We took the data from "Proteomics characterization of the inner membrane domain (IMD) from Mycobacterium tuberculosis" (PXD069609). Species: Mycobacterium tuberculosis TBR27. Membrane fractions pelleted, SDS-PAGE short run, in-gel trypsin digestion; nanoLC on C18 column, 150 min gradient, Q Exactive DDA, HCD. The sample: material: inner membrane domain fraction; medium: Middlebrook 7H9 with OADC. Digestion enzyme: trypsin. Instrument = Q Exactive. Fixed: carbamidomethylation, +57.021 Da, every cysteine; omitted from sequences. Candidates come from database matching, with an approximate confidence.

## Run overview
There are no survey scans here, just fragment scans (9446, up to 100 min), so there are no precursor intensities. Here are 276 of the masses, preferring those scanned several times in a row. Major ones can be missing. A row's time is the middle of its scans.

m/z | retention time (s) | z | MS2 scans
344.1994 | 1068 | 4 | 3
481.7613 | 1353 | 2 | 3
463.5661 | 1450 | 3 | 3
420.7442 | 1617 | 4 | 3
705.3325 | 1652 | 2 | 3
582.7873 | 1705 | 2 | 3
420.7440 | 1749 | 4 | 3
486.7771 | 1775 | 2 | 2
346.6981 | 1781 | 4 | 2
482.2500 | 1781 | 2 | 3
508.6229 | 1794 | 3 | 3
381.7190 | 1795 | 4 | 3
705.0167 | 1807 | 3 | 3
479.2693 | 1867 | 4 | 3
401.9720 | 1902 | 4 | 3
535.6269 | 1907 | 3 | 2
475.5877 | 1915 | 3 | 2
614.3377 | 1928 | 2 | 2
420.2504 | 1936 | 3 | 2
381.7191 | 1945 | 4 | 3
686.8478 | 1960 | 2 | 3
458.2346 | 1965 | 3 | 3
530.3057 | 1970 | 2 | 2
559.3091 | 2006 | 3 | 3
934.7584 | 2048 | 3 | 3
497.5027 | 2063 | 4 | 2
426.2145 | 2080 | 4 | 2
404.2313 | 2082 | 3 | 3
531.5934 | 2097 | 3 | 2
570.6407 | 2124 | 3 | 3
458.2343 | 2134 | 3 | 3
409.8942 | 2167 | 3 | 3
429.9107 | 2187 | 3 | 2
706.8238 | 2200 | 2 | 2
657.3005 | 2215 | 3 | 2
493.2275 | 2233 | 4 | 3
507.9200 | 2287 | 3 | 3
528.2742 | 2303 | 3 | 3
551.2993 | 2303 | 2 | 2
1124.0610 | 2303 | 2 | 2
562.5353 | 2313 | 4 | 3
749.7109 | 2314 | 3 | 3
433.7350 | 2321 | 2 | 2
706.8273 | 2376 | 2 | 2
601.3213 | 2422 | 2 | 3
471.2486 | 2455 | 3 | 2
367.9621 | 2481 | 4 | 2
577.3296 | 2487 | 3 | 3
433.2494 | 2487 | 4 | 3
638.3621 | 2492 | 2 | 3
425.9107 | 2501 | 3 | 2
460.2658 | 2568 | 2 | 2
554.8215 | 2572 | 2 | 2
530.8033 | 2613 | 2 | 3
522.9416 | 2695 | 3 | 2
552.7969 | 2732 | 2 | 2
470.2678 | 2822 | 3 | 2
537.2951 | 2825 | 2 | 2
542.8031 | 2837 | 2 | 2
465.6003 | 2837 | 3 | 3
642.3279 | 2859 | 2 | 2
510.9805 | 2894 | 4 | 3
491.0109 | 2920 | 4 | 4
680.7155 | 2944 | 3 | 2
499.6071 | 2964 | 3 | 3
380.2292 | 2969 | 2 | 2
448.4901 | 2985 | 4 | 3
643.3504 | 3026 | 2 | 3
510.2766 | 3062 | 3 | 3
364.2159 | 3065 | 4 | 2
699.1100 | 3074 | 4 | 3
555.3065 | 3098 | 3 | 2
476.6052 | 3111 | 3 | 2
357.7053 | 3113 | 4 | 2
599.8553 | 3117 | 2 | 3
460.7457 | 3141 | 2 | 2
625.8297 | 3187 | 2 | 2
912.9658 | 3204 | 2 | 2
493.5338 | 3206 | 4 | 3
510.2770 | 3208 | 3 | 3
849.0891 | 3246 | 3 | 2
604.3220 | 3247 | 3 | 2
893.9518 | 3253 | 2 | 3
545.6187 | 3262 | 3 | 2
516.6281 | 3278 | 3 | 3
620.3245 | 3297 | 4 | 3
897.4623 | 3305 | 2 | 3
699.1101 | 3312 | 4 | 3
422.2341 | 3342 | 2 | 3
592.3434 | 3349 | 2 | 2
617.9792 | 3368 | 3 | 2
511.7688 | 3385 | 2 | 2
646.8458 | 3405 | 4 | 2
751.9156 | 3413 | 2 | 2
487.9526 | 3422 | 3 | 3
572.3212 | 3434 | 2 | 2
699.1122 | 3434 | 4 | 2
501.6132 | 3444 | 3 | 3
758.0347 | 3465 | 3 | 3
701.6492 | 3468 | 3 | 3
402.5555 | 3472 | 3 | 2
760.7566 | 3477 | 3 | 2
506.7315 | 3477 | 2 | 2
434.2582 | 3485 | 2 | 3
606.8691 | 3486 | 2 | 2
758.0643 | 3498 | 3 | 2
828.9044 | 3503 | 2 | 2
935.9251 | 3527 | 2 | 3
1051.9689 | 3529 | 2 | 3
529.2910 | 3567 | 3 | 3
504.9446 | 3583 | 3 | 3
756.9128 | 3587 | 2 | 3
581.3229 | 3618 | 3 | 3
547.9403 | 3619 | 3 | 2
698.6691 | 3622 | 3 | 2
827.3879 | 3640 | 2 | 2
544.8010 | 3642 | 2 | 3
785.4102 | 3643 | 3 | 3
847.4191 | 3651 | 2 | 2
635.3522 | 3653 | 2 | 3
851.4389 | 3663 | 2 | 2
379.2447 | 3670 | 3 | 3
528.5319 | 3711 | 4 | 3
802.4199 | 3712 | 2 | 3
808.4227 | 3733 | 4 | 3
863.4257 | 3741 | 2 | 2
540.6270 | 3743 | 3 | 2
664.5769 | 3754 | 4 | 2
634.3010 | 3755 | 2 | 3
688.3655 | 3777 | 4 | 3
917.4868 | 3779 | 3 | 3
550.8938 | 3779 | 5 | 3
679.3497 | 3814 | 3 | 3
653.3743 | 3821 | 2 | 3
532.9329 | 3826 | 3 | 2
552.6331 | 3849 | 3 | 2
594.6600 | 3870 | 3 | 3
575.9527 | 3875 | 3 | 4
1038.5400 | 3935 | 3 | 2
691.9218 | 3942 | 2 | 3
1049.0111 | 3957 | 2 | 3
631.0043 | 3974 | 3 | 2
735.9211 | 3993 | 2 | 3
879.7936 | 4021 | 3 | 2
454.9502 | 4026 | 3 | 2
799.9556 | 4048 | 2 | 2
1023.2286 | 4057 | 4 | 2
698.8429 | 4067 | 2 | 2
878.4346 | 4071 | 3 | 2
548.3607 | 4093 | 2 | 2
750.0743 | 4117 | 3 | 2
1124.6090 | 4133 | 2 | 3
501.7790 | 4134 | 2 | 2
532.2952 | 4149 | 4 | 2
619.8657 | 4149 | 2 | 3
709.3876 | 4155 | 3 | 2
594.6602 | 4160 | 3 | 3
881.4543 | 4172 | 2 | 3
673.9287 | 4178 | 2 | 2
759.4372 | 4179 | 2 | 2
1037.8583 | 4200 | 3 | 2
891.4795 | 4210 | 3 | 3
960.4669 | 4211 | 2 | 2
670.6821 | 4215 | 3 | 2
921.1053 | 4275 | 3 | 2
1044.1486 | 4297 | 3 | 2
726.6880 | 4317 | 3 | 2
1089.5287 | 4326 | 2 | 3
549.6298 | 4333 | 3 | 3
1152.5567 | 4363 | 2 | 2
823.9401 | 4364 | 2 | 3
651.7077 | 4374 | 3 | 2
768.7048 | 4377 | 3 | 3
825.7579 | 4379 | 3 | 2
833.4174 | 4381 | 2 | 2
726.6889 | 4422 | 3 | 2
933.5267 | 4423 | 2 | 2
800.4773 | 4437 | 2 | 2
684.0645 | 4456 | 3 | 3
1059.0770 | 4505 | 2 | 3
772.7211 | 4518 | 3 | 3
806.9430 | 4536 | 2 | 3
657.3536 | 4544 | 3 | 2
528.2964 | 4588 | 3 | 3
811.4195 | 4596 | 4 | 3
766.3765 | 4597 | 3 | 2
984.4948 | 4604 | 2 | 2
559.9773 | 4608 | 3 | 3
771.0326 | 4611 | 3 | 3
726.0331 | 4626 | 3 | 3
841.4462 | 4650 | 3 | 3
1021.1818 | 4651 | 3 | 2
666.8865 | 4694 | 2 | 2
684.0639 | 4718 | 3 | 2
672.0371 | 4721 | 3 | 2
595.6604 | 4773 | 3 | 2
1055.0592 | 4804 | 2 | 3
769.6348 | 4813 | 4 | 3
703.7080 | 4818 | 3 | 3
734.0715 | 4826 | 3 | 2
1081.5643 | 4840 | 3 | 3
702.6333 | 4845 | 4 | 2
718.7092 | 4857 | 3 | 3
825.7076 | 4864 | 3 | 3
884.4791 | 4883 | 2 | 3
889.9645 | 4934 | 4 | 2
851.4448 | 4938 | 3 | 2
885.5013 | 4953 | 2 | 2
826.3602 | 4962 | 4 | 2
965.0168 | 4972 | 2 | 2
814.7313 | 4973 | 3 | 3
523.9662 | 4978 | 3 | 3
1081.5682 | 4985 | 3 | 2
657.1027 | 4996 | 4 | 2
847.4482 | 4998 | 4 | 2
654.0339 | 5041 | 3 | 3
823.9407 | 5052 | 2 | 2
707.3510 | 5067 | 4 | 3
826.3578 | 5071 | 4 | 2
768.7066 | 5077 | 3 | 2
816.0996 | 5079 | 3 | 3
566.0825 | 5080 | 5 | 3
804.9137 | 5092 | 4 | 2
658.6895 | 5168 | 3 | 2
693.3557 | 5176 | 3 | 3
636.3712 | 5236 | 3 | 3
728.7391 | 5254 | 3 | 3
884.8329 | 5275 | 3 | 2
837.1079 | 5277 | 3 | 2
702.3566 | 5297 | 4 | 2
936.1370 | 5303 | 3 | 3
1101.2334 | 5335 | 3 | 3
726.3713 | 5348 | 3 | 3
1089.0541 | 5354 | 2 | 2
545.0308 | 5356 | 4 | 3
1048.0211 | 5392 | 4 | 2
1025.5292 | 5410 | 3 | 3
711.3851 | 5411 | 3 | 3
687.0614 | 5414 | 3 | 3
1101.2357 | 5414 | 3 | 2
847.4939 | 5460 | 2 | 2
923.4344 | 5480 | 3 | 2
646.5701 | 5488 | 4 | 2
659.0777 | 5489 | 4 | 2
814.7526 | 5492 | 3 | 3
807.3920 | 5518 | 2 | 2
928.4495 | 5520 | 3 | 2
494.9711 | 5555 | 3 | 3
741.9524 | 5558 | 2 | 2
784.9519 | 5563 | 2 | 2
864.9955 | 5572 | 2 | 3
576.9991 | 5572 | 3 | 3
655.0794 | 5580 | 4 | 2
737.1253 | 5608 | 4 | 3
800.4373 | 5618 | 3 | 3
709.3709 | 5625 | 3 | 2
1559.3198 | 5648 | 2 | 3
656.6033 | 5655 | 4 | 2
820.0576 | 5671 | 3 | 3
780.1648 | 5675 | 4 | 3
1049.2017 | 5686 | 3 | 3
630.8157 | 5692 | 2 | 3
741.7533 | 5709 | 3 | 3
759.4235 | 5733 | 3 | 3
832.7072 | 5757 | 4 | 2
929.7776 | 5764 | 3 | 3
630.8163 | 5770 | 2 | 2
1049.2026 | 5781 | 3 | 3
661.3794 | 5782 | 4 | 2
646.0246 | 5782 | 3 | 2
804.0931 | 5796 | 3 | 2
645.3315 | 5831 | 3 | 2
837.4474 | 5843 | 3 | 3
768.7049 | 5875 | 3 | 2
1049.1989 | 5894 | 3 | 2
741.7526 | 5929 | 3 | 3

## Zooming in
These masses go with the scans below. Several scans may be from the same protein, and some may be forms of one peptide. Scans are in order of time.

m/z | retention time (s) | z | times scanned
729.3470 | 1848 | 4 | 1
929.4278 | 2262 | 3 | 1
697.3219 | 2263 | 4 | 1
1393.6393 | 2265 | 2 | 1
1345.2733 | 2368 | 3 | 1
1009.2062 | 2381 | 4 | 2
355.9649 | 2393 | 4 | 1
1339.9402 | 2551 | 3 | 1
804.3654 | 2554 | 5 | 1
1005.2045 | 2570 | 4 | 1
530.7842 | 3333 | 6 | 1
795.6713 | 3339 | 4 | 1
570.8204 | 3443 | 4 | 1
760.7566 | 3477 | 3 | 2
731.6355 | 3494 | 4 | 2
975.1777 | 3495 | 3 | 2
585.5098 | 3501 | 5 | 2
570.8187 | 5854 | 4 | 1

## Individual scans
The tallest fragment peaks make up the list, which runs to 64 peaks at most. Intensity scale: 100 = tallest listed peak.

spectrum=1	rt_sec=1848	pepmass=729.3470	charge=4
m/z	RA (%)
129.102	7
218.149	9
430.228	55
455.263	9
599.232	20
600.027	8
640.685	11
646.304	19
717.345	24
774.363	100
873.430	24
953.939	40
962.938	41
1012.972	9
Ion assignments: y2+ +AK (218.149); y4+ +PD (430.228); y6+ +SE (646.304); y7+ +A (717.345); y8+ +G (774.363); y9+ +V (873.430); y1-H2O+ (129.102); b19-H2O++ (962.938); PAEEGD internal (599.232)
Candidate: KAAAMPTEESEAKPAEEGDVVGASEPDAK
Posterior probability: 0.60
Source protein: Large ribosomal subunit protein bL17 (rplQ, P9WHD3), if the peptide is right

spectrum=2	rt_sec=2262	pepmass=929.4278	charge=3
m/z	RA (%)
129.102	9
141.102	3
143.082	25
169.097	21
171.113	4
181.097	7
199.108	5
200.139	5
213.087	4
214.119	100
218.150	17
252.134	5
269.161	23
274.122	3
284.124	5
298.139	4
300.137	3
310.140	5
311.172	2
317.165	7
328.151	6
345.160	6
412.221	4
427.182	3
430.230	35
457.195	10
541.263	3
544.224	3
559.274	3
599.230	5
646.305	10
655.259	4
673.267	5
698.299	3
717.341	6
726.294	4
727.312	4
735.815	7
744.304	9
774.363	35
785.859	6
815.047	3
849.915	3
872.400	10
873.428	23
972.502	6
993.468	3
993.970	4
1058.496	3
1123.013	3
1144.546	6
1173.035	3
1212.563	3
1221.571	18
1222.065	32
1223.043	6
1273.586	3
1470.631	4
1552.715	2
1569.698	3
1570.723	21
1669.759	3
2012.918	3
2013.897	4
Ion assignments: y2+ +AK (218.150); y4+ +PD (430.230); y5+ +E (559.274); y6+ +S (646.305); y7+ +A (717.341); y8+ +G (774.363); y9+ +V (873.428); y10+ +V (972.502); y12+ +GD (1144.546); y13+ +E (1273.586); y16+ +PAE (1570.723); y16++ (785.859); y17++ +K (849.915); y20++ +SEA (993.468); y23++ +TEE (1173.035); y24++ +P (1221.571); b2+ +AA (143.082); b3+ +A (214.119); b4+ +M (345.160); b20+ (2012.918); y1-H2O+ (129.102); y2-H2O+ (200.139); y4-H2O+ (412.221); y5-H2O+ (541.263); y16-H2O+ (1552.715); y24-H2O++ (1212.563); a4+ (317.165); PA-CO internal (141.102); PA internal (169.097); PT-CO internal (171.113); PT-H2O internal (181.097); PT internal (199.108); PD internal (213.087); AAM internal (274.122); PDA internal (284.124); PAE internal (298.139); AMP internal (300.137); PTE-H2O internal (310.140); PTE internal (328.151); PAEE internal (427.182); PTEE internal (457.195); PTEES internal (544.224); PAEEGD internal (599.230); PTEESE internal (673.267); y20++ 13C (993.970); y24++ 13C (1222.065); b20+ 13C (2013.897)
Candidate: AAAMPTEESEAKPAEEGDVVGASEPDAK
Posterior probability: 0.99
Source protein: Large ribosomal subunit protein bL17 (rplQ, P9WHD3)

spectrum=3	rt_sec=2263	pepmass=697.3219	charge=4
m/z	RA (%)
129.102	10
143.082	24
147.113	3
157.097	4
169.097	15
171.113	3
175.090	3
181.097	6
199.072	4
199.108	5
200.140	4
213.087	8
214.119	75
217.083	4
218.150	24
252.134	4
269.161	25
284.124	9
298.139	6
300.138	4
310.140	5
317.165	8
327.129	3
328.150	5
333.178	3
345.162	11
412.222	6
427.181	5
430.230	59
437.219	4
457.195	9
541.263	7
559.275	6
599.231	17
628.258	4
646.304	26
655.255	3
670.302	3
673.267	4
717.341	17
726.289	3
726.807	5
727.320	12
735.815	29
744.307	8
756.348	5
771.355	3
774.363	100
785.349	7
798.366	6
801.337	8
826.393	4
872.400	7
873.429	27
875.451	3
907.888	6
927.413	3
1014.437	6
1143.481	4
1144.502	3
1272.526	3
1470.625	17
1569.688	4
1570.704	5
Same neutral mass as scan 2, in a different charge state and at about the same time. Recurring here: scan 2's b4+, y2+, y4+, y5+, y6+, y7+, y8+ and y9+.
Ion assignments: y1+ +K (147.113); y2+ +A (218.150); y3+ +D (333.178); y4+ +P (430.230); y5+ +E (559.275); y6+ +S (646.304); y7+ +A (717.341); y8+ +G (774.363); y9+ +V (873.429); y9++ (437.219); b2+ +AA (143.082); b3+ +A (214.119); b4+ +M (345.162); b8+ (801.337); b18++ (907.888); y1-H2O+ (129.102); y2-H2O+ (200.140); y4-H2O+ (412.222); y5-H2O+ (541.263); y8-H2O+ (756.348); a4+ (317.165); VG internal (157.097); PA internal (169.097); PT-CO internal (171.113); PT-H2O internal (181.097); ES-H2O internal (199.072); PT internal (199.108); PD internal (213.087); ES internal (217.083); PDA internal (284.124); PAE internal (298.139); AMP internal (300.138); PTE-H2O internal (310.140); PTE internal (328.150); PAEE internal (427.181); PTEE internal (457.195); PAEEGD internal (599.231); PTEESE internal (673.267)
Candidate: AAAMPTEESEAKPAEEGDVVGASEPDAK
Posterior probability: 0.99
Source protein: Large ribosomal subunit protein bL17 (rplQ, P9WHD3)

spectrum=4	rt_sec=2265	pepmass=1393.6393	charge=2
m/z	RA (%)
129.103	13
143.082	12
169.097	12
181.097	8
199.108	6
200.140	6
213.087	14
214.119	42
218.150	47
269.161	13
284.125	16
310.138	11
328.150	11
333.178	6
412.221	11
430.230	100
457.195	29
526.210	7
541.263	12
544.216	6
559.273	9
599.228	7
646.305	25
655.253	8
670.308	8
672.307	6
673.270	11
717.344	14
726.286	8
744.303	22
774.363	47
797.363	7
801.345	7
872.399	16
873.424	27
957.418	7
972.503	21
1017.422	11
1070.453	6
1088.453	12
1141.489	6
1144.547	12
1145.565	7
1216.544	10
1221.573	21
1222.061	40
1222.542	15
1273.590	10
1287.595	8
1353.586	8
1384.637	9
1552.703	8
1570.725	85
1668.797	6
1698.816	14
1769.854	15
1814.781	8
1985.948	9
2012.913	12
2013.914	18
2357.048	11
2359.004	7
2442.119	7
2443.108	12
The same neutral mass as scan 2, in a different charge state and at about the same time. Shared peaks include that scan's y7+, y8+, y9+, y10+, y12+, y13+, y16+ and y24++.
Ion assignments: y2+ +AK (218.150); y3+ +D (333.178); y4+ +P (430.230); y5+ +E (559.273); y6+ +S (646.305); y7+ +A (717.344); y8+ +G (774.363); y9+ +V (873.424); y10+ +V (972.503); y12+ +GD (1144.547); y13+ +E (1273.590); y16+ +PAE (1570.725); y17+ +K (1698.816); y18+ +A (1769.854); y20+ +SE (1985.948); y24+ (2442.119); y24++ (1221.573); b2+ +AA (143.082); b3+ +A (214.119); b7+ (672.307); b8+ +E (801.345); b10+ +SE (1017.422); b11+ +A (1088.453); b12+ +K (1216.544); b14+ +PA (1384.637); b18+ (1814.781); b19++ +V (957.418); b20+ +V (2012.913); b24+ (2357.048); y1-H2O+ (129.103); y2-H2O+ (200.140); y4-H2O+ (412.221); y5-H2O+ (541.263); y16-H2O+ (1552.703); b11-H2O+ (1070.453); PA internal (169.097); PT-H2O internal (181.097); PT internal (199.108); PD internal (213.087); PDA internal (284.125); PTE-H2O internal (310.138); PTE internal (328.150); PTEE internal (457.195); PAEEGD internal (599.228); PTEESE internal (673.270); y12+ 13C (1145.565); y24++ 13C (1222.061); b20+ 13C (2013.914); y24+ 13C (2443.108)
Candidate: AAAMPTEESEAKPAEEGDVVGASEPDAK
Posterior probability: 0.99
Source protein: Large ribosomal subunit protein bL17 (rplQ, P9WHD3)

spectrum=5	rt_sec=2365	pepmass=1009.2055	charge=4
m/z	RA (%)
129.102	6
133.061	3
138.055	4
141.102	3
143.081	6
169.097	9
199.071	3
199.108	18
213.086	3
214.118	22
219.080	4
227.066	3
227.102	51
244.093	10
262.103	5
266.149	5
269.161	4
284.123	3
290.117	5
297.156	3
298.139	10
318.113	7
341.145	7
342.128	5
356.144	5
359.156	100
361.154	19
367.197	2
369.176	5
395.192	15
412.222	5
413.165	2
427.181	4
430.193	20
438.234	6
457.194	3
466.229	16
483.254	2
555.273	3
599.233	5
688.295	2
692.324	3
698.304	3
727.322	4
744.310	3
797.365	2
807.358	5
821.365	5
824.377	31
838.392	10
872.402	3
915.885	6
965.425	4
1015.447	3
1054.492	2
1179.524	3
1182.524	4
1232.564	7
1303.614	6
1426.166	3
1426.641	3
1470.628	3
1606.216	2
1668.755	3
Ion assignments: y1+ +N (133.061); y2+ +E (262.103); y3+ +P (359.156); y4+ +A (430.193); y7+ +PAE (727.322); y8+ +P (824.377); y11+ +PEE (1179.524); b2+ +AA (143.081); b3+ +A (214.118); b4+ +M(ox) (361.154); b7+ +PTE (688.295); b18++ (915.885); b19++ +V (965.425); y2-H2O+ (244.093); y3-H2O+ (341.145); y3-NH3+ (342.128); y4-NH3+ (413.165); y8-NH3+ (807.358); b4-CH4SO+ (297.156); PA-CO internal (141.102); PA internal (169.097); PT internal (199.108); PD internal (213.086); AM(ox) internal (219.080); EP internal (227.102); PPA internal (266.149); PDA internal (284.123); AAM(ox) internal (290.117); PAE internal (298.139); PEE internal (356.144); PAEA internal (369.176); EPPA internal (395.192); PDAK internal (412.222); PAEE internal (427.181); PTEE internal (457.194); PPAEA internal (466.229); PDAKA internal (483.254); PAEEGD internal (599.233)
Candidate: AAAM(ox)PTEESEAKPAEEGDVVGASEPDAKAPEEPPAEAPEN
Posterior probability: 0.90
Source protein: Large ribosomal subunit protein bL17 (rplQ, P9WHD3)

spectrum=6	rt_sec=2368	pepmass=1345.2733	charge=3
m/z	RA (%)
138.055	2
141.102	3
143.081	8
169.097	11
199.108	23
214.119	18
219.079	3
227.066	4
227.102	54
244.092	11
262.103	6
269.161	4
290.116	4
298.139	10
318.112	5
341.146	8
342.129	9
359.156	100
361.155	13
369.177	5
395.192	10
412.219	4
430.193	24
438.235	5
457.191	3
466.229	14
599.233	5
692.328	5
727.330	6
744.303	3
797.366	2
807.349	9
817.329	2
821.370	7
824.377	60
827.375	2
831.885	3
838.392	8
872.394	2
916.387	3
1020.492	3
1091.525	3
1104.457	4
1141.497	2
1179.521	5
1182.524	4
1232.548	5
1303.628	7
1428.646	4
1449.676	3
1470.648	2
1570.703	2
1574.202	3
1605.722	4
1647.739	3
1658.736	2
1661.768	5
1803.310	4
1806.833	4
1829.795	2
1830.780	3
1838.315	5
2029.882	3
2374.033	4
The same neutral mass as scan 5, at another charge and at about the same time. Shared peaks include that scan's b3+, b4+, y2+, y3+, y4+, y7+, y8+ and y11+.
Ion assignments: y2+ +EN (262.103); y3+ +P (359.156); y4+ +A (430.193); y7+ +PAE (727.330); y8+ +P (824.377); y11+ +PEE (1179.521); y14+ +AKA (1449.676); y16+ +PD (1661.768); b2+ +AA (143.081); b3+ +A (214.119); b4+ +M(ox) (361.155); b8+ (817.329); b11+ +SEA (1104.457); b12+ +K (1232.548); b16+ (1658.736); b18+ +GD (1830.780); b32++ (1605.722); b37++ (1838.315); y2-H2O+ (244.092); y3-H2O+ (341.146); y3-NH3+ (342.129); y8-NH3+ (807.349); b37-NH3++ (1829.795); PA-CO internal (141.102); PA internal (169.097); PT internal (199.108); AM(ox) internal (219.079); EP internal (227.102); AAM(ox) internal (290.116); PAE internal (298.139); PAEA internal (369.177); EPPA internal (395.192); PDAK internal (412.219); PTEE internal (457.191); PPAEA internal (466.229); PAEEGD internal (599.233)
Candidate: AAAM(ox)PTEESEAKPAEEGDVVGASEPDAKAPEEPPAEAPEN
Posterior probability: 0.90
Source protein: Large ribosomal subunit protein bL17 (rplQ, P9WHD3)

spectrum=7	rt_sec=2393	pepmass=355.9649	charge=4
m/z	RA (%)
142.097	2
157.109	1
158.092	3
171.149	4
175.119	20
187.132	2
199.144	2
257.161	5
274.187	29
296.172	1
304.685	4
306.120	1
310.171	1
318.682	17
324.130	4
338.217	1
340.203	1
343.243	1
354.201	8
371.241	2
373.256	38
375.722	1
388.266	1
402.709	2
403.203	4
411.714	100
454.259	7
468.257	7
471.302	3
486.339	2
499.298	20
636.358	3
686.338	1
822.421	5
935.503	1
Ion assignments: y1+ +R (175.119); y2+ +V (274.187); y3+ +V (373.256); y3++ (187.132); y4+ +L (486.339); b3+ +RTI (371.241); b4+ +Q (499.298); b5+ +H (636.358); b5++ (318.682); b6++ +A (354.201); b7+ +D (822.421); b7++ (411.714); b8+ +L (935.503); b8++ (468.257); y1-H2O+ (157.109); y1-NH3+ (158.092); y2-NH3+ (257.161); b5-NH3++ (310.171); b7-H2O++ (402.709); b7-NH3++ (403.203); a3+ (343.243); a4+ (471.302); VV-CO internal (171.149); VV internal (199.144); HAD internal (324.130)
Candidate: RTIQHADLLVVR
Posterior probability: 0.99
Source protein: Large ribosomal subunit protein bL25 (rplY, P9WHB5)

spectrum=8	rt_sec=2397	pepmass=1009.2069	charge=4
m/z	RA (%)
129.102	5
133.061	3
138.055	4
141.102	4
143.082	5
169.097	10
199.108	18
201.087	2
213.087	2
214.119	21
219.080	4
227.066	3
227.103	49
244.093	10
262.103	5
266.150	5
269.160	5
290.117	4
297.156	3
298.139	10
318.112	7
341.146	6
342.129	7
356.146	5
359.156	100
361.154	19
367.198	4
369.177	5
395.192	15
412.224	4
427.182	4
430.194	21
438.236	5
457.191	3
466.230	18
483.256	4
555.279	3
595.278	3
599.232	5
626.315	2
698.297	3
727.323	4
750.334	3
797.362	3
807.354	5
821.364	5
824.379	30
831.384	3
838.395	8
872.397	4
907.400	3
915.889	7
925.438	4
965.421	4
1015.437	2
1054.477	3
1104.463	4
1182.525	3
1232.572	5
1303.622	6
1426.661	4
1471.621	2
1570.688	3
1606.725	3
The same neutral mass as scan 6, in a different charge state and at about the same time. Recurring here: scan 6's b2+, b3+, b4+, y2+, y3+, y4+, y7+ and y8+.
Ion assignments: y1+ +N (133.061); y2+ +E (262.103); y3+ +P (359.156); y4+ +A (430.194); y7+ +PAE (727.323); y8+ +P (824.379); y16++ (831.384); b2+ +AA (143.082); b3+ +A (214.119); b4+ +M(ox) (361.154); b18++ (915.889); b19++ +V (965.421); y2-H2O+ (244.093); y3-H2O+ (341.146); y3-NH3+ (342.129); y8-NH3+ (807.354); b4-CH4SO+ (297.156); PA-CO internal (141.102); PA internal (169.097); PT internal (199.108); EA internal (201.087); PD internal (213.087); AM(ox) internal (219.080); EP internal (227.103); PPA internal (266.150); AAM(ox) internal (290.117); PAE internal (298.139); PEE internal (356.146); PAEA internal (369.177); EPPA internal (395.192); PDAK internal (412.224); PAEE internal (427.182); PTEE internal (457.191); PPAEA internal (466.230); PDAKA internal (483.256); PAEAPE internal (595.278); PAEEGD internal (599.232)
Candidate: AAAM(ox)PTEESEAKPAEEGDVVGASEPDAKAPEEPPAEAPEN
Posterior probability: 0.90
Source protein: Large ribosomal subunit protein bL17 (rplQ, P9WHD3)

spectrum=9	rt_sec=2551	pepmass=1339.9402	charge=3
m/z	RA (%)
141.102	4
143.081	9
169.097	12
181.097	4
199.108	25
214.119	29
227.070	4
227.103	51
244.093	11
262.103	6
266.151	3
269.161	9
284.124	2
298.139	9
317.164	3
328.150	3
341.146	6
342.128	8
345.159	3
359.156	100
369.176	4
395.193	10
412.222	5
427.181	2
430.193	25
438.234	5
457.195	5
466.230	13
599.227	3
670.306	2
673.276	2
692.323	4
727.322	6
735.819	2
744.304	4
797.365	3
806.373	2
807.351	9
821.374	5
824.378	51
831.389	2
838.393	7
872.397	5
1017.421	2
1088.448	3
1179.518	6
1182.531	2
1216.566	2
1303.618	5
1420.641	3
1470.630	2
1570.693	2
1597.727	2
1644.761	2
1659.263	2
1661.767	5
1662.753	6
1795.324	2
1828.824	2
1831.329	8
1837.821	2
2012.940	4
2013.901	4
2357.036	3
Relative to scan 5, this peptide measures about 15.99 Da lighter. Shared peaks include scan 5's b2+, b3+, y2+, y3+, y4+, y7+, y8+ and y11+. Moved by the same mass: scan 5's b4+ to 345.159.
Ion assignments: y2+ +EN (262.103); y3+ +P (359.156); y4+ +A (430.193); y7+ +PAE (727.322); y8+ +P (824.378); y11+ +PEE (1179.518); y16+ (1661.767); y16++ (831.389); b2+ +AA (143.081); b3+ +A (214.119); b4+ +M (345.159); b10+ (1017.421); b11+ +A (1088.448); b24+ (2357.036); b32++ (1597.727); y2-H2O+ (244.093); y3-H2O+ (341.146); y3-NH3+ (342.128); y8-H2O+ (806.373); y8-NH3+ (807.351); y36-NH3++ (1828.824); a4+ (317.164); PA-CO internal (141.102); PA internal (169.097); PT-H2O internal (181.097); PT internal (199.108); EP internal (227.103); PPA internal (266.151); PDA internal (284.124); PAE internal (298.139); PTE internal (328.150); PAEA internal (369.176); EPPA internal (395.193); PDAK internal (412.222); PAEE internal (427.181); PTEE internal (457.195); PPAEA internal (466.230); PAEEGD internal (599.227); PTEESE internal (673.276); y16+ 13C (1662.753)
Candidate: AAAMPTEESEAKPAEEGDVVGASEPDAKAPEEPPAEAPEN
Posterior probability: 0.90
Source protein: Large ribosomal subunit protein bL17 (rplQ, P9WHD3)

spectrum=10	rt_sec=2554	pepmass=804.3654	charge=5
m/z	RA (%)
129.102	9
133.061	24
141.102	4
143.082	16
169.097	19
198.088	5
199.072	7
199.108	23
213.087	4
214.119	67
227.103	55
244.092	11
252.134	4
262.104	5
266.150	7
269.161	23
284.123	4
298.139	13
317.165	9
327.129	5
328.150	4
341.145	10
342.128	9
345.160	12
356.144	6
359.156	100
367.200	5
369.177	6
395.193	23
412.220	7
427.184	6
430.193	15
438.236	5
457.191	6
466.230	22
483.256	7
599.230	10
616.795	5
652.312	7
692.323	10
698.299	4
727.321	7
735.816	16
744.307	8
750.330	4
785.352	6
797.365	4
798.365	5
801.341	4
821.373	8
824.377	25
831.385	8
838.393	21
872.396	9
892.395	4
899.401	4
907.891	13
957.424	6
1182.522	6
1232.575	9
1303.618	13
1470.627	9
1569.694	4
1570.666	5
Same neutral mass as scan 9, in a different charge state and at about the same time. The peaks in common include scan 9's b3+, b4+, y2+, y3+, y4+, y7+, y8+ and y16++.
Ion assignments: y1+ +N (133.061); y2+ +E (262.104); y3+ +P (359.156); y4+ +A (430.193); y7+ +PAE (727.321); y8+ +P (824.377); y16++ (831.385); b2+ +AA (143.082); b3+ +A (214.119); b4+ +M (345.160); b8+ (801.341); b18++ (907.891); b19++ +V (957.424); y2-H2O+ (244.092); y3-H2O+ (341.145); y3-NH3+ (342.128); a4+ (317.165); PA-CO internal (141.102); PA internal (169.097); PT internal (199.108); PD internal (213.087); EP internal (227.103); PPA internal (266.150); PDA internal (284.123); PAE internal (298.139); PTE internal (328.150); PEE internal (356.144); PAEA internal (369.177); EPPA internal (395.193); PDAK internal (412.220); PAEE internal (427.184); PTEE internal (457.191); PPAEA internal (466.230); PDAKA internal (483.256); PAEEGD internal (599.230)
Candidate: AAAMPTEESEAKPAEEGDVVGASEPDAKAPEEPPAEAPEN
Posterior probability: 0.90
Source protein: Large ribosomal subunit protein bL17 (rplQ, P9WHD3)

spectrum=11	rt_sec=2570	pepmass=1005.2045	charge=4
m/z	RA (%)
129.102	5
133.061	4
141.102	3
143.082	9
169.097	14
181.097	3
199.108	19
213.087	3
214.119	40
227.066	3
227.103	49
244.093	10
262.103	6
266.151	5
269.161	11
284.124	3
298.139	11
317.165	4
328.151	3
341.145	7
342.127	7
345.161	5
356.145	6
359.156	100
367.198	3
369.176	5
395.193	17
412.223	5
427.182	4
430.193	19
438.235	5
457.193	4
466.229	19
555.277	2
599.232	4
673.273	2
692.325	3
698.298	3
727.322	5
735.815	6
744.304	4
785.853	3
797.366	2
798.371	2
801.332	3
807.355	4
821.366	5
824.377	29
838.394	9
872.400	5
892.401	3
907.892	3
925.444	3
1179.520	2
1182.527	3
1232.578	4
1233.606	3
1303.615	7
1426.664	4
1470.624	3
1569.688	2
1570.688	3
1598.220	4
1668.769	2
The same neutral mass as scan 10, at another charge and at about the same time. Recurring here: scan 10's b4+, b18++, y1+, y2+, y3+, y4+, y7+ and y8+.
Ion assignments: y1+ +N (133.061); y2+ +E (262.103); y3+ +P (359.156); y4+ +A (430.193); y7+ +PAE (727.322); y8+ +P (824.377); y11+ +PEE (1179.520); b2+ +AA (143.082); b3+ +A (214.119); b4+ +M (345.161); b18++ (907.892); y2-H2O+ (244.093); y3-H2O+ (341.145); y3-NH3+ (342.127); y8-NH3+ (807.355); a4+ (317.165); PA-CO internal (141.102); PA internal (169.097); PT-H2O internal (181.097); PT internal (199.108); PD internal (213.087); EP internal (227.103); PPA internal (266.151); PDA internal (284.124); PAE internal (298.139); PTE internal (328.151); PEE internal (356.145); PAEA internal (369.176); EPPA internal (395.193); PDAK internal (412.223); PAEE internal (427.182); PTEE internal (457.193); PPAEA internal (466.229); PAEEGD internal (599.232); PTEESE internal (673.273)
Candidate: AAAMPTEESEAKPAEEGDVVGASEPDAKAPEEPPAEAPEN
Posterior probability: 0.90
Source protein: Large ribosomal subunit protein bL17 (rplQ, P9WHD3)

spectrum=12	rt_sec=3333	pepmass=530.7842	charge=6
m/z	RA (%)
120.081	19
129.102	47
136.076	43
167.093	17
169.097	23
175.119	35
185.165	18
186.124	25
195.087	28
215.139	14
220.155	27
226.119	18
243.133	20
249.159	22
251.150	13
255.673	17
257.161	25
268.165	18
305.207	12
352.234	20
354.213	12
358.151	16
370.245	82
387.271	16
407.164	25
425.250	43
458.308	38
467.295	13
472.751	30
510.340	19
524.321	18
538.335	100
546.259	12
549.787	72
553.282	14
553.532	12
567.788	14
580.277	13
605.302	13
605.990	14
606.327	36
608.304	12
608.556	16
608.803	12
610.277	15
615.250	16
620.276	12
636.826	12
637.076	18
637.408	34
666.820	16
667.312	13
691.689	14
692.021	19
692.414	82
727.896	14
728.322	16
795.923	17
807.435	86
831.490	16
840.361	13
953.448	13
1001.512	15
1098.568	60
Ion assignments: y1+ +R (175.119); y3+ +VL (387.271); y4+ +A (458.308); y6+ +YA (692.414); y7+ +D (807.435); y8++ +H (472.751); y9+ +G (1001.512); y10+ +P (1098.568); y10++ (549.787); y11++ +L (606.327); y14++ +HLE (795.923); y16+++ +PQ (605.990); y19+++ +GAE (691.689); b3+ +AGK (257.161); b4+ +I (370.245); b5+ +P (467.295); b6+ +A (538.335); b7+ +V (637.408); b3-H2O++ (120.081); b4-H2O+ (352.234); a6+ (510.340); GH-CO internal (167.093); PA internal (169.097); GK internal (186.124); GH internal (195.087); LE-CO internal (215.139); PQ internal (226.119); LE internal (243.133); HL internal (251.150); PAV internal (268.165); YGH internal (358.151); PGHD internal (407.164); PQHLE internal (605.302); Y immonium (136.076); y19+++ 13C (692.021)
Candidate: AGKIPAVLYGHGAEPQHLELPGHDYAAVLR
Posterior probability: 0.99
Source protein: Large ribosomal subunit protein bL25 (rplY, P9WHB5)

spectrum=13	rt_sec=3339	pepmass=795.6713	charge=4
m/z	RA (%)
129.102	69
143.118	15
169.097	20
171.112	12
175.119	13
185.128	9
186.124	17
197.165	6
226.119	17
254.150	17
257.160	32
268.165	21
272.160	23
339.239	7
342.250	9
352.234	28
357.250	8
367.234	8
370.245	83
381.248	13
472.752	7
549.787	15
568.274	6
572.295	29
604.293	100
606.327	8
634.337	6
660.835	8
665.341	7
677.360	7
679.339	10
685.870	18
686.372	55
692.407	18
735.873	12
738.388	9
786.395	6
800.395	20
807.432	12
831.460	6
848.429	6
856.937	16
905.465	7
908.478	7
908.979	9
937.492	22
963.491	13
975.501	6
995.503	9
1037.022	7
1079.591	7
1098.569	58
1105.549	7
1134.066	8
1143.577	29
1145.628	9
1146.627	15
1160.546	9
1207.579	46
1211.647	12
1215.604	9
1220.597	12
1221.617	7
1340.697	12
The same neutral mass as scan 12, at another charge and at about the same time. The peaks in common include scan 12's b4+, y1+, y6+, y7+, y8++, y10+, y10++ and y11++.
Ion assignments: y1+ +R (175.119); y6+ (692.407); y7+ +D (807.432); y8++ +H (472.752); y10+ +PG (1098.569); y10++ (549.787); y11+ +L (1211.647); y11++ (606.327); y12+ +E (1340.697); y16++ (908.478); y19++ +GAE (1037.022); y20++ +H (1105.549); y21++ +G (1134.066); y22++ +Y (1215.604); y23+++ +L (848.429); y26+++ +PAV (937.492); b3+ +AGK (257.160); b4+ +I (370.245); b4-H2O+ (352.234); b8-NH3++ (367.234); b12-H2O+ (1146.627); a4+ (342.250); PAV internal (268.165); KIP internal (339.239); IPAV internal (381.248); y16++ 13C (908.979)
Candidate: AGKIPAVLYGHGAEPQHLELPGHDYAAVLR
Posterior probability: 0.99
Source protein: Large ribosomal subunit protein bL25 (rplY, P9WHB5)

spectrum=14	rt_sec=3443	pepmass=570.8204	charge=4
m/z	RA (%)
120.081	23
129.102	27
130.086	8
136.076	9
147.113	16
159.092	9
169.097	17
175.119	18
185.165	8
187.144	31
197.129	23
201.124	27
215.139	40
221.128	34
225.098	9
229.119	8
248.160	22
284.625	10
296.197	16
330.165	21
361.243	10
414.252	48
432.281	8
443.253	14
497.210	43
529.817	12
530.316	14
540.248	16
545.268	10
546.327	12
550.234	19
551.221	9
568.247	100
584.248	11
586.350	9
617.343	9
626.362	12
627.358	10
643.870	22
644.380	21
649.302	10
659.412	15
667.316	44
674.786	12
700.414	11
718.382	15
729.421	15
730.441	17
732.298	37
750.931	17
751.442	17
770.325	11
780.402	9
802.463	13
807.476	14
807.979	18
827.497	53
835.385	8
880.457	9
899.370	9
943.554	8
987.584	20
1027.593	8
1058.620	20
Ion assignments: y1+ +K (147.113); y2+ +T (248.160); y3+ +L (361.243); y4+ +A (432.281); y7+ +EQL (802.463); y9+ +GK (987.584); y10+ +A (1058.620); y10++ (529.817); y11++ +I (586.350); y12++ +D (643.870); y13++ +L (700.414); y14++ +T (750.931); y15++ +L (807.476); b2+ +HS (225.098); b5+ +GTN (497.210); b6+ +A (568.247); b6++ (284.625); b7+ +V (667.316); b8+ +L (780.402); y1-H2O+ (129.102); y1-NH3+ (130.086); b6-H2O+ (550.234); b6-NH3+ (551.221); b7-H2O+ (649.302); a6+ (540.248); TLD internal (330.165); LTLD internal (443.253); y10++ 13C (530.316); y12++ 13C (644.380); y14++ 13C (751.442); y15++ 13C (807.979)
Candidate: HSGTNAVLTLDIAGKEQLALTK
Posterior probability: 0.99
Source protein: Large ribosomal subunit protein bL25 (rplY, P9WHB5)

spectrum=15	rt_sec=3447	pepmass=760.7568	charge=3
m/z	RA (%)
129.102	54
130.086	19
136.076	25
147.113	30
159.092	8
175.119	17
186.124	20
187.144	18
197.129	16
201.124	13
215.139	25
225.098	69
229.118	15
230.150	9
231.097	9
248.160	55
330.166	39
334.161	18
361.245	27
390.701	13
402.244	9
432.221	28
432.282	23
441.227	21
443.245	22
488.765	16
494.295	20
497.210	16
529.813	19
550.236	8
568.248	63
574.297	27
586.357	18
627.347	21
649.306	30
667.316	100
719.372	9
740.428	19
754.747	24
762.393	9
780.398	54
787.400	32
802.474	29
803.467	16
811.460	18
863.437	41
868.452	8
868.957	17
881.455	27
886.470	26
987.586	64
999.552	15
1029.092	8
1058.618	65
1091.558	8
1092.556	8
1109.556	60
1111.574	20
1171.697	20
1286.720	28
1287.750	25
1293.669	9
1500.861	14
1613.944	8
The same neutral mass as scan 14, in a different charge state and at about the same time. Recurring here: that scan's y2+, y3+, y4+, y7+, y9+, y10+, y10++ and y11++.
Ion assignments: y1+ +K (147.113); y2+ +T (248.160); y3+ +L (361.245); y4+ +A (432.282); y7+ +EQL (802.474); y9+ +GK (987.586); y9++ (494.295); y10+ +A (1058.618); y10++ (529.813); y11+ +I (1171.697); y11++ (586.357); y12+ +D (1286.720); y14+ +TL (1500.861); y15+ +L (1613.944); b2+ +HS (225.098); b5+ +GTN (497.210); b6+ +A (568.248); b7+ +V (667.316); b7++ (334.161); b8+ +L (780.398); b8++ (390.701); b9+ +T (881.455); b9++ (441.227); b11+ +LD (1109.556); b13+ +IA (1293.669); b17++ (868.452); y1-H2O+ (129.102); y1-NH3+ (130.086); y2-H2O+ (230.150); b6-H2O+ (550.236); b7-H2O+ (649.306); b8-H2O+ (762.393); b9-H2O+ (863.437); b9-H2O++ (432.221); b10-H2O++ (488.765); b11-H2O+ (1091.558); parent-H2O+++ (754.747); GK internal (186.124); LT-CO internal (187.144); LT-H2O internal (197.129); LD-CO internal (201.124); LT internal (215.139); LD internal (229.118); TLD internal (330.166); LTLD internal (443.245); y7+ 13C (803.467); b17++ 13C (868.957); b11-H2O+ 13C (1092.556)
Candidate: HSGTNAVLTLDIAGKEQLALTK
Posterior probability: 0.99
Source protein: Large ribosomal subunit protein bL25 (rplY, P9WHB5)

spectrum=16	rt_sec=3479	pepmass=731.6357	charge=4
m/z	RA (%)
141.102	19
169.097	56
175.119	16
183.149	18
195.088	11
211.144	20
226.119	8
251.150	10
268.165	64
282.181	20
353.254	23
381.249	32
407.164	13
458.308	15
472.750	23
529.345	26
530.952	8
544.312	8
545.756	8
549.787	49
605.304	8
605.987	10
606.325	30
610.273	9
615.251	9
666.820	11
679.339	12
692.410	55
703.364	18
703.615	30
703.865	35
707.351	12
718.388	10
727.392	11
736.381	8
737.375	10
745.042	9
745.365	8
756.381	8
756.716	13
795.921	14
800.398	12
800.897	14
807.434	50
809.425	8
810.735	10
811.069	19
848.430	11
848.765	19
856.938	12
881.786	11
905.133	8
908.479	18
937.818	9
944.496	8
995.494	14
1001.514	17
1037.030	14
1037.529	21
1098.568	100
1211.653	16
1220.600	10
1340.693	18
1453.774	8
Compared with scan 13, the neutral mass is about 256.14 Da lighter. The peaks in common include scan 13's y8++, y10+, y10++, y11+, y11++, y12+, y19++ and y23+++.
Ion assignments: y1+ +R (175.119); y4+ +AVL (458.308); y5+ +A (529.345); y6+ +Y (692.410); y7+ +D (807.434); y8+ +H (944.496); y8++ (472.750); y9+ +G (1001.514); y10+ +P (1098.568); y10++ (549.787); y11+ +L (1211.653); y11++ (606.325); y12+ +E (1340.693); y13+ +L (1453.774); y13++ (727.392); y14++ +H (795.921); y14+++ (530.952); y16+++ +PQ (605.987); y19++ +GAE (1037.030); y20+++ +H (737.375); y21+++ +G (756.381); y22+++ +Y (810.735); y23+++ +L (848.430); y25+++ +AV (905.133); y26++++ +P (703.364); b2+ +IP (211.144); b3+ +A (282.181); b4+ +V (381.249); b16++ (856.938); y13-H2O++ (718.388); a2+ (183.149); a4+ (353.254); PA-CO internal (141.102); PA internal (169.097); GH internal (195.088); PQ internal (226.119); HL internal (251.150); PAV internal (268.165); PGHD internal (407.164); PAVLY internal (544.312); PQHLE internal (605.304); y26++++ 13C (703.615); y26++++ 13C2 (703.865); y21+++ 13C (756.716); y22+++ 13C (811.069); y23+++ 13C (848.765); y19++ 13C (1037.529)
Candidate: IPAVLYGHGAEPQHLELPGHDYAAVLR
Posterior probability: 0.98
Source protein: Large ribosomal subunit protein bL25 (rplY, P9WHB5)

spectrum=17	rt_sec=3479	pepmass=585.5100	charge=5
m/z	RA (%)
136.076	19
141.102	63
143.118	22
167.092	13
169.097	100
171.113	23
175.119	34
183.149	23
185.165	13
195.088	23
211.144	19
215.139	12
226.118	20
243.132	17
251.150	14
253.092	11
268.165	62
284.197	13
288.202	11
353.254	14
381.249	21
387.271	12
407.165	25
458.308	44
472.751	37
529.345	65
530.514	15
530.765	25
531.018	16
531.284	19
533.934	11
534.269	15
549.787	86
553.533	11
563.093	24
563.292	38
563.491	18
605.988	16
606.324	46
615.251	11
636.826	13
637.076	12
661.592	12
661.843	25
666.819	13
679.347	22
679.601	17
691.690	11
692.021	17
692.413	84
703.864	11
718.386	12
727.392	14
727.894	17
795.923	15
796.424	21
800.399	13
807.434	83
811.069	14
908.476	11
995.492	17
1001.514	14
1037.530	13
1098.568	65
The same neutral mass as scan 16, in a different charge state and at about the same time. Recurring here: scan 16's y8++, y9+, y10+, y10++, y11++, y13++, y14++ and y16+++.
Ion assignments: y1+ +R (175.119); y2+ +L (288.202); y3+ +V (387.271); y4+ +A (458.308); y5+ +A (529.345); y6+ +Y (692.413); y7+ +D (807.434); y8++ +H (472.751); y9+ +G (1001.514); y10+ +P (1098.568); y10++ (549.787); y11++ +L (606.324); y13++ +LE (727.392); y14++ +H (795.923); y16+++ +PQ (605.988); y19+++ +GAE (691.690); b2+ +IP (211.144); b4+ +AV (381.249); y12-H2O++ (661.843); y13-H2O++ (718.386); a2+ (183.149); a4+ (353.254); PA-CO internal (141.102); AV-CO internal (143.118); GH-CO internal (167.092); PA internal (169.097); AV internal (171.113); GH internal (195.088); LE-CO internal (215.139); PQ internal (226.118); LE internal (243.132); HL internal (251.150); HD internal (253.092); PAV internal (268.165); AVL internal (284.197); PGHD internal (407.165); Y immonium (136.076); y19+++ 13C (692.021); y13++ 13C (727.894); y14++ 13C (796.424)
Candidate: IPAVLYGHGAEPQHLELPGHDYAAVLR
Posterior probability: 0.99
Source protein: Large ribosomal subunit protein bL25 (rplY, P9WHB5)

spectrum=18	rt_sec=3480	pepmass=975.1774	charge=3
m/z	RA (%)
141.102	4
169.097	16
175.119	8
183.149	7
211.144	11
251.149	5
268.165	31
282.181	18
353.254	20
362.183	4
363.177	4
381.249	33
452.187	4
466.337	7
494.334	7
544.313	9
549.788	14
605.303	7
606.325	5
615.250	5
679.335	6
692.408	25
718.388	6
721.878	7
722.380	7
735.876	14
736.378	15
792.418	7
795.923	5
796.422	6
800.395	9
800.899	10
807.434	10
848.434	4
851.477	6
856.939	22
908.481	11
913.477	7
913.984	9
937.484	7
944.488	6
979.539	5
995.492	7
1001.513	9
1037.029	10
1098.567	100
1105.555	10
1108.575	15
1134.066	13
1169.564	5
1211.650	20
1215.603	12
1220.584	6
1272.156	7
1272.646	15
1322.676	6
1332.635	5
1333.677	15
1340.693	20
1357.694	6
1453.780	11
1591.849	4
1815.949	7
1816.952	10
The same neutral mass as scan 17, in a different charge state and at about the same time. Shared peaks include that scan's y1+, y6+, y7+, y9+, y10+, y10++, y11++ and y14++.
Ion assignments: y1+ +R (175.119); y6+ (692.408); y7+ +D (807.434); y8+ +H (944.488); y9+ +G (1001.513); y10+ +P (1098.567); y10++ (549.788); y11+ +L (1211.650); y11++ (606.325); y12+ +E (1340.693); y13+ +L (1453.780); y14++ +H (795.923); y16+ +PQ (1815.949); y19++ +GAE (1037.029); y20++ +H (1105.555); y21++ +G (1134.066); y22++ +Y (1215.603); y26+++ (937.484); b2+ +IP (211.144); b3+ +A (282.181); b4+ +V (381.249); b5+ +L (494.334); b8+ +YGH (851.477); b10+ +GA (979.539); b11+ +E (1108.575); b13+ +PQ (1333.677); b14++ +H (735.876); b15++ +L (792.418); b16++ +E (856.939); b17++ +L (913.477); y12-H2O+ (1322.676); y13-H2O++ (718.388); b16-NH3++ (848.434); a2+ (183.149); a4+ (353.254); a5+ (466.337); PA-CO internal (141.102); PA internal (169.097); HL internal (251.149); PAV internal (268.165); PQH internal (363.177); PAVLY internal (544.313); PQHLE internal (605.303); b14++ 13C (736.378); y14++ 13C (796.422); b17++ 13C (913.984); y16+ 13C (1816.952)
Candidate: IPAVLYGHGAEPQHLELPGHDYAAVLR
Posterior probability: 0.99
Source protein: Large ribosomal subunit protein bL25 (rplY, P9WHB5)

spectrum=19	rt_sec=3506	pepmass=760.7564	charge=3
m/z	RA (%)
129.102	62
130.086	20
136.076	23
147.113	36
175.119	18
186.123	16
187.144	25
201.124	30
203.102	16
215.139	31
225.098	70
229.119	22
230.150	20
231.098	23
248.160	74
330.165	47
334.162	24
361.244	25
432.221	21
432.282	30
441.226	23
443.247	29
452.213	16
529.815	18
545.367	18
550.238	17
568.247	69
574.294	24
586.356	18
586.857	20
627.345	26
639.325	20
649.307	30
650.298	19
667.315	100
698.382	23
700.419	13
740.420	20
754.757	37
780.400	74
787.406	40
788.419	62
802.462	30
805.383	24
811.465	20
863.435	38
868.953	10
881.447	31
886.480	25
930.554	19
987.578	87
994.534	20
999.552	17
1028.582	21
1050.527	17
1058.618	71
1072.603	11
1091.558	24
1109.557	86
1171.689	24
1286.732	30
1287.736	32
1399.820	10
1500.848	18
The same precursor as scan 15. The peaks in common include that scan's y4+, y7+, y9+, y10+, y10++, y11++, y12+ and y14+.
Ion assignments: y1+ +K (147.113); y2+ +T (248.160); y3+ +L (361.244); y4+ +A (432.282); y5+ +L (545.367); y7+ +EQ (802.462); y8+ +K (930.554); y9+ +G (987.578); y10+ +A (1058.618); y10++ (529.815); y11++ +I (586.356); y12+ +D (1286.732); y13+ +L (1399.820); y13++ (700.419); y14+ +T (1500.848); y20++ (1028.582); b2+ +HS (225.098); b6+ (568.247); b7+ +V (667.315); b7++ (334.162); b8+ +L (780.400); b9+ +T (881.447); b9++ (441.226); b10+ +L (994.534); b11+ +D (1109.557); y1-H2O+ (129.102); y1-NH3+ (130.086); y2-H2O+ (230.150); b6-H2O+ (550.238); b7-H2O+ (649.307); b9-H2O+ (863.435); b9-H2O++ (432.221); b11-H2O+ (1091.558); a7+ (639.325); parent-H2O+++ (754.757); GK internal (186.123); LT-CO internal (187.144); LD-CO internal (201.124); LT internal (215.139); LD internal (229.119); TLD internal (330.165); LTLD internal (443.247); y11++ 13C (586.857); y12+ 13C (1287.736)
Candidate: HSGTNAVLTLDIAGKEQLALTK
Posterior probability: 0.99
Source protein: Large ribosomal subunit protein bL25 (rplY, P9WHB5)

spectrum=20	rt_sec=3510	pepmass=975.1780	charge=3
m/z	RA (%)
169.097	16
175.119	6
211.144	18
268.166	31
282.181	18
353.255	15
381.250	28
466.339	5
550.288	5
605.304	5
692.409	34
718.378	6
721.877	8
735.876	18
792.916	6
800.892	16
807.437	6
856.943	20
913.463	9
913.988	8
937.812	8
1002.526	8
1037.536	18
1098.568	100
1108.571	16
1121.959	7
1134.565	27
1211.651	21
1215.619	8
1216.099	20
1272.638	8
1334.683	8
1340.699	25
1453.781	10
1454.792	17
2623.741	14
Same neutral mass as scan 17, at another charge. The peaks in common include that scan's b2+, b4+, y1+, y6+, y7+ and y10+.
Ion assignments: y1+ +R (175.119); y6+ (692.409); y7+ +D (807.437); y10+ +PGH (1098.568); y11+ +L (1211.651); y12+ +E (1340.699); y13+ +L (1453.781); b2+ +IP (211.144); b3+ +A (282.181); b4+ +V (381.250); b11+ (1108.571); b14++ +PQH (735.876); b16++ +LE (856.943); a4+ (353.255); PA internal (169.097); PAV internal (268.166); PQHLE internal (605.304); PQHLEL internal (718.378); y13+ 13C (1454.792)
Candidate: IPAVLYGHGAEPQHLELPGHDYAAVLR
Posterior probability: 0.90
Source protein: Large ribosomal subunit protein bL25 (rplY, P9WHB5)

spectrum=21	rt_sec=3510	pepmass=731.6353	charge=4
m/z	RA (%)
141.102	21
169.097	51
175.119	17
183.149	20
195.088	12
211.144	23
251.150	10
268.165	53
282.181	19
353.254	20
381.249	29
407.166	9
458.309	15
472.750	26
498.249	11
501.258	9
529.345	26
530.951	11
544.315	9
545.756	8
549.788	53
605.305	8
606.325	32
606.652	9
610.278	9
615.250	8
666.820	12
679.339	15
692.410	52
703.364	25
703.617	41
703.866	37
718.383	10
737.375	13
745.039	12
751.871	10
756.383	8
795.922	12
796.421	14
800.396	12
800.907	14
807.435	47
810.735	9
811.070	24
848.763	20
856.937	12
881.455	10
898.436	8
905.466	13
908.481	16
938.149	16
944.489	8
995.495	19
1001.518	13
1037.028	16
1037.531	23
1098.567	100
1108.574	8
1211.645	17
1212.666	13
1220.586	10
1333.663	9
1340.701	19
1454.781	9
Same neutral mass as scan 20, in a different charge state and at about the same time. The peaks in common include that scan's b11+, b16++, y1+, y6+, y7+, y10+, y11+ and y12+.
Ion assignments: y1+ +R (175.119); y4+ +AVL (458.309); y5+ +A (529.345); y6+ +Y (692.410); y7+ +D (807.435); y8+ +H (944.489); y8++ (472.750); y9+ +G (1001.518); y9++ (501.258); y10+ +P (1098.567); y10++ (549.788); y11+ +L (1211.645); y11++ (606.325); y12+ +E (1340.701); y14++ +HL (795.922); y14+++ (530.951); y19++ (1037.028); y20+++ +H (737.375); y21+++ +G (756.383); y22+++ +Y (810.735); y24+++ +VL (881.455); y26++++ +PA (703.364); b2+ +IP (211.144); b3+ +A (282.181); b4+ +V (381.249); b11+ (1108.574); b16++ (856.937); y13-H2O++ (718.383); a2+ (183.149); a4+ (353.254); PA-CO internal (141.102); PA internal (169.097); GH internal (195.088); HL internal (251.150); PAV internal (268.165); PGHD internal (407.166); PAVLY internal (544.315); PQHLE internal (605.305); y26++++ 13C (703.617); y26++++ 13C2 (703.866); y14++ 13C (796.421); y22+++ 13C (811.070); y19++ 13C (1037.531); y11+ 13C (1212.666)
Candidate: IPAVLYGHGAEPQHLELPGHDYAAVLR
Posterior probability: 0.99
Source protein: Large ribosomal subunit protein bL25 (rplY, P9WHB5)

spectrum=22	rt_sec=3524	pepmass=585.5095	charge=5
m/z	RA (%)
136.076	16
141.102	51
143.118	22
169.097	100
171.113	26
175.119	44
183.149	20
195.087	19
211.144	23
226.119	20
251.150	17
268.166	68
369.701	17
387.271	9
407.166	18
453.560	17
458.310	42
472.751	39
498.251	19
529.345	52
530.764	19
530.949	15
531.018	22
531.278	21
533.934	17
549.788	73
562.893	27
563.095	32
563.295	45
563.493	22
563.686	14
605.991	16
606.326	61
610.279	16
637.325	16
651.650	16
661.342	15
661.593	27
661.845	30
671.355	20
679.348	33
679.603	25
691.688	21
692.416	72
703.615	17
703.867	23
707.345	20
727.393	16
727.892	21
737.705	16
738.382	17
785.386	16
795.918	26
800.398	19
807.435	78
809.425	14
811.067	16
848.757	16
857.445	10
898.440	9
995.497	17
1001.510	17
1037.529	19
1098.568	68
Same neutral mass as scan 18, at another charge. Recurring here: that scan's b2+, y1+, y7+, y9+, y10+, y10++, y11++ and y14++.
Ion assignments: y1+ +R (175.119); y3+ +VL (387.271); y4+ +A (458.310); y5+ +A (529.345); y7+ +DY (807.435); y8++ +H (472.751); y9+ +G (1001.510); y10+ +P (1098.568); y10++ (549.788); y11++ +L (606.326); y13++ +LE (727.393); y14++ +H (795.918); y14+++ (530.949); y16+++ +PQ (605.991); y19+++ +GAE (691.688); y26^5 (562.893); b2+ +IP (211.144); y12-H2O++ (661.845); a2+ (183.149); PA-CO internal (141.102); AV-CO internal (143.118); PA internal (169.097); AV internal (171.113); GH internal (195.087); PQ internal (226.119); HL internal (251.150); PAV internal (268.166); PGHD internal (407.166); Y immonium (136.076); y14+++ 13C (531.278); y26^5 13C (563.095); y26^5 13C2 (563.295); y26^5 13C3 (563.493); y13++ 13C (727.892)
Candidate: IPAVLYGHGAEPQHLELPGHDYAAVLR
Posterior probability: 0.99
Source protein: Large ribosomal subunit protein bL25 (rplY, P9WHB5)

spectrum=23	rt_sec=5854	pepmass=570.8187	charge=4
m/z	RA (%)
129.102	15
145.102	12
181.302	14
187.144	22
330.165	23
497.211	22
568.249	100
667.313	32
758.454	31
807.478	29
Same neutral mass as scan 15, in a different charge state, but 40 min later. Recurring here: scan 15's b5+, b6+ and b7+.
Ion assignments: y15++ (807.478); b5+ (497.211); b6+ +A (568.249); b7+ +V (667.313); y1-H2O+ (129.102); TLD internal (330.165)
Candidate: HSGTNAVLTLDIAGKEQLALTK
Posterior probability: 0.60
Source protein: Large ribosomal subunit protein bL25 (rplY, P9WHB5), if the peptide is right

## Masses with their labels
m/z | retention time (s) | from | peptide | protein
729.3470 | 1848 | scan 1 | KAAAMPTEESEAKPAEEGDVVGASEPDAK (uncertain) | rplQ, if the peptide is right
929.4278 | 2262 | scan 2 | AAAMPTEESEAKPAEEGDVVGASEPDAK | rplQ
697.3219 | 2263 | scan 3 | AAAMPTEESEAKPAEEGDVVGASEPDAK | rplQ
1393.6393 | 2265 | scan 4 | AAAMPTEESEAKPAEEGDVVGASEPDAK | rplQ
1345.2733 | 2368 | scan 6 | AAAM(ox)PTEESEAKPAEEGDVVGASEPDAKAPEEPPAEAPEN | rplQ
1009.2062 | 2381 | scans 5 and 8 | AAAM(ox)PTEESEAKPAEEGDVVGASEPDAKAPEEPPAEAPEN | rplQ
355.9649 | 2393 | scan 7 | RTIQHADLLVVR | rplY
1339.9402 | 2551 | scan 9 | AAAMPTEESEAKPAEEGDVVGASEPDAKAPEEPPAEAPEN | rplQ
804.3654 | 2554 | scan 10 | AAAMPTEESEAKPAEEGDVVGASEPDAKAPEEPPAEAPEN | rplQ
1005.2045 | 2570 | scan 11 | AAAMPTEESEAKPAEEGDVVGASEPDAKAPEEPPAEAPEN | rplQ
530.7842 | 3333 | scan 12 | AGKIPAVLYGHGAEPQHLELPGHDYAAVLR | rplY
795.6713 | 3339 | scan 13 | AGKIPAVLYGHGAEPQHLELPGHDYAAVLR | rplY
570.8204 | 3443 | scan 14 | HSGTNAVLTLDIAGKEQLALTK | rplY
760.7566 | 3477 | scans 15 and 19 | HSGTNAVLTLDIAGKEQLALTK | rplY
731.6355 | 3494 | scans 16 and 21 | IPAVLYGHGAEPQHLELPGHDYAAVLR | rplY
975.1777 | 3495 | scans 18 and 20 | IPAVLYGHGAEPQHLELPGHDYAAVLR | rplY
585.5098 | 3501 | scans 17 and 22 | IPAVLYGHGAEPQHLELPGHDYAAVLR | rplY
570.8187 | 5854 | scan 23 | HSGTNAVLTLDIAGKEQLALTK (uncertain) | rplY, if the peptide is right

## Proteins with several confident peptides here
- Scans 2, 3, 4, 5, 6, 8, 9, 10 and 11: 2 peptides of Large ribosomal subunit protein bL17 (rplQ, P9WHD3). These scans cover residues 141-180 of its 180 residues. Scan 1 may belong here too.
- Scans 7, 12, 13, 14, 15, 16, 17, 18, 19, 20, 21 and 22: 4 peptides of Large ribosomal subunit protein bL25 (rplY, P9WHB5). These scans cover residues 28-79 and 88-99 of its 215 residues. Scan 23 may belong here too.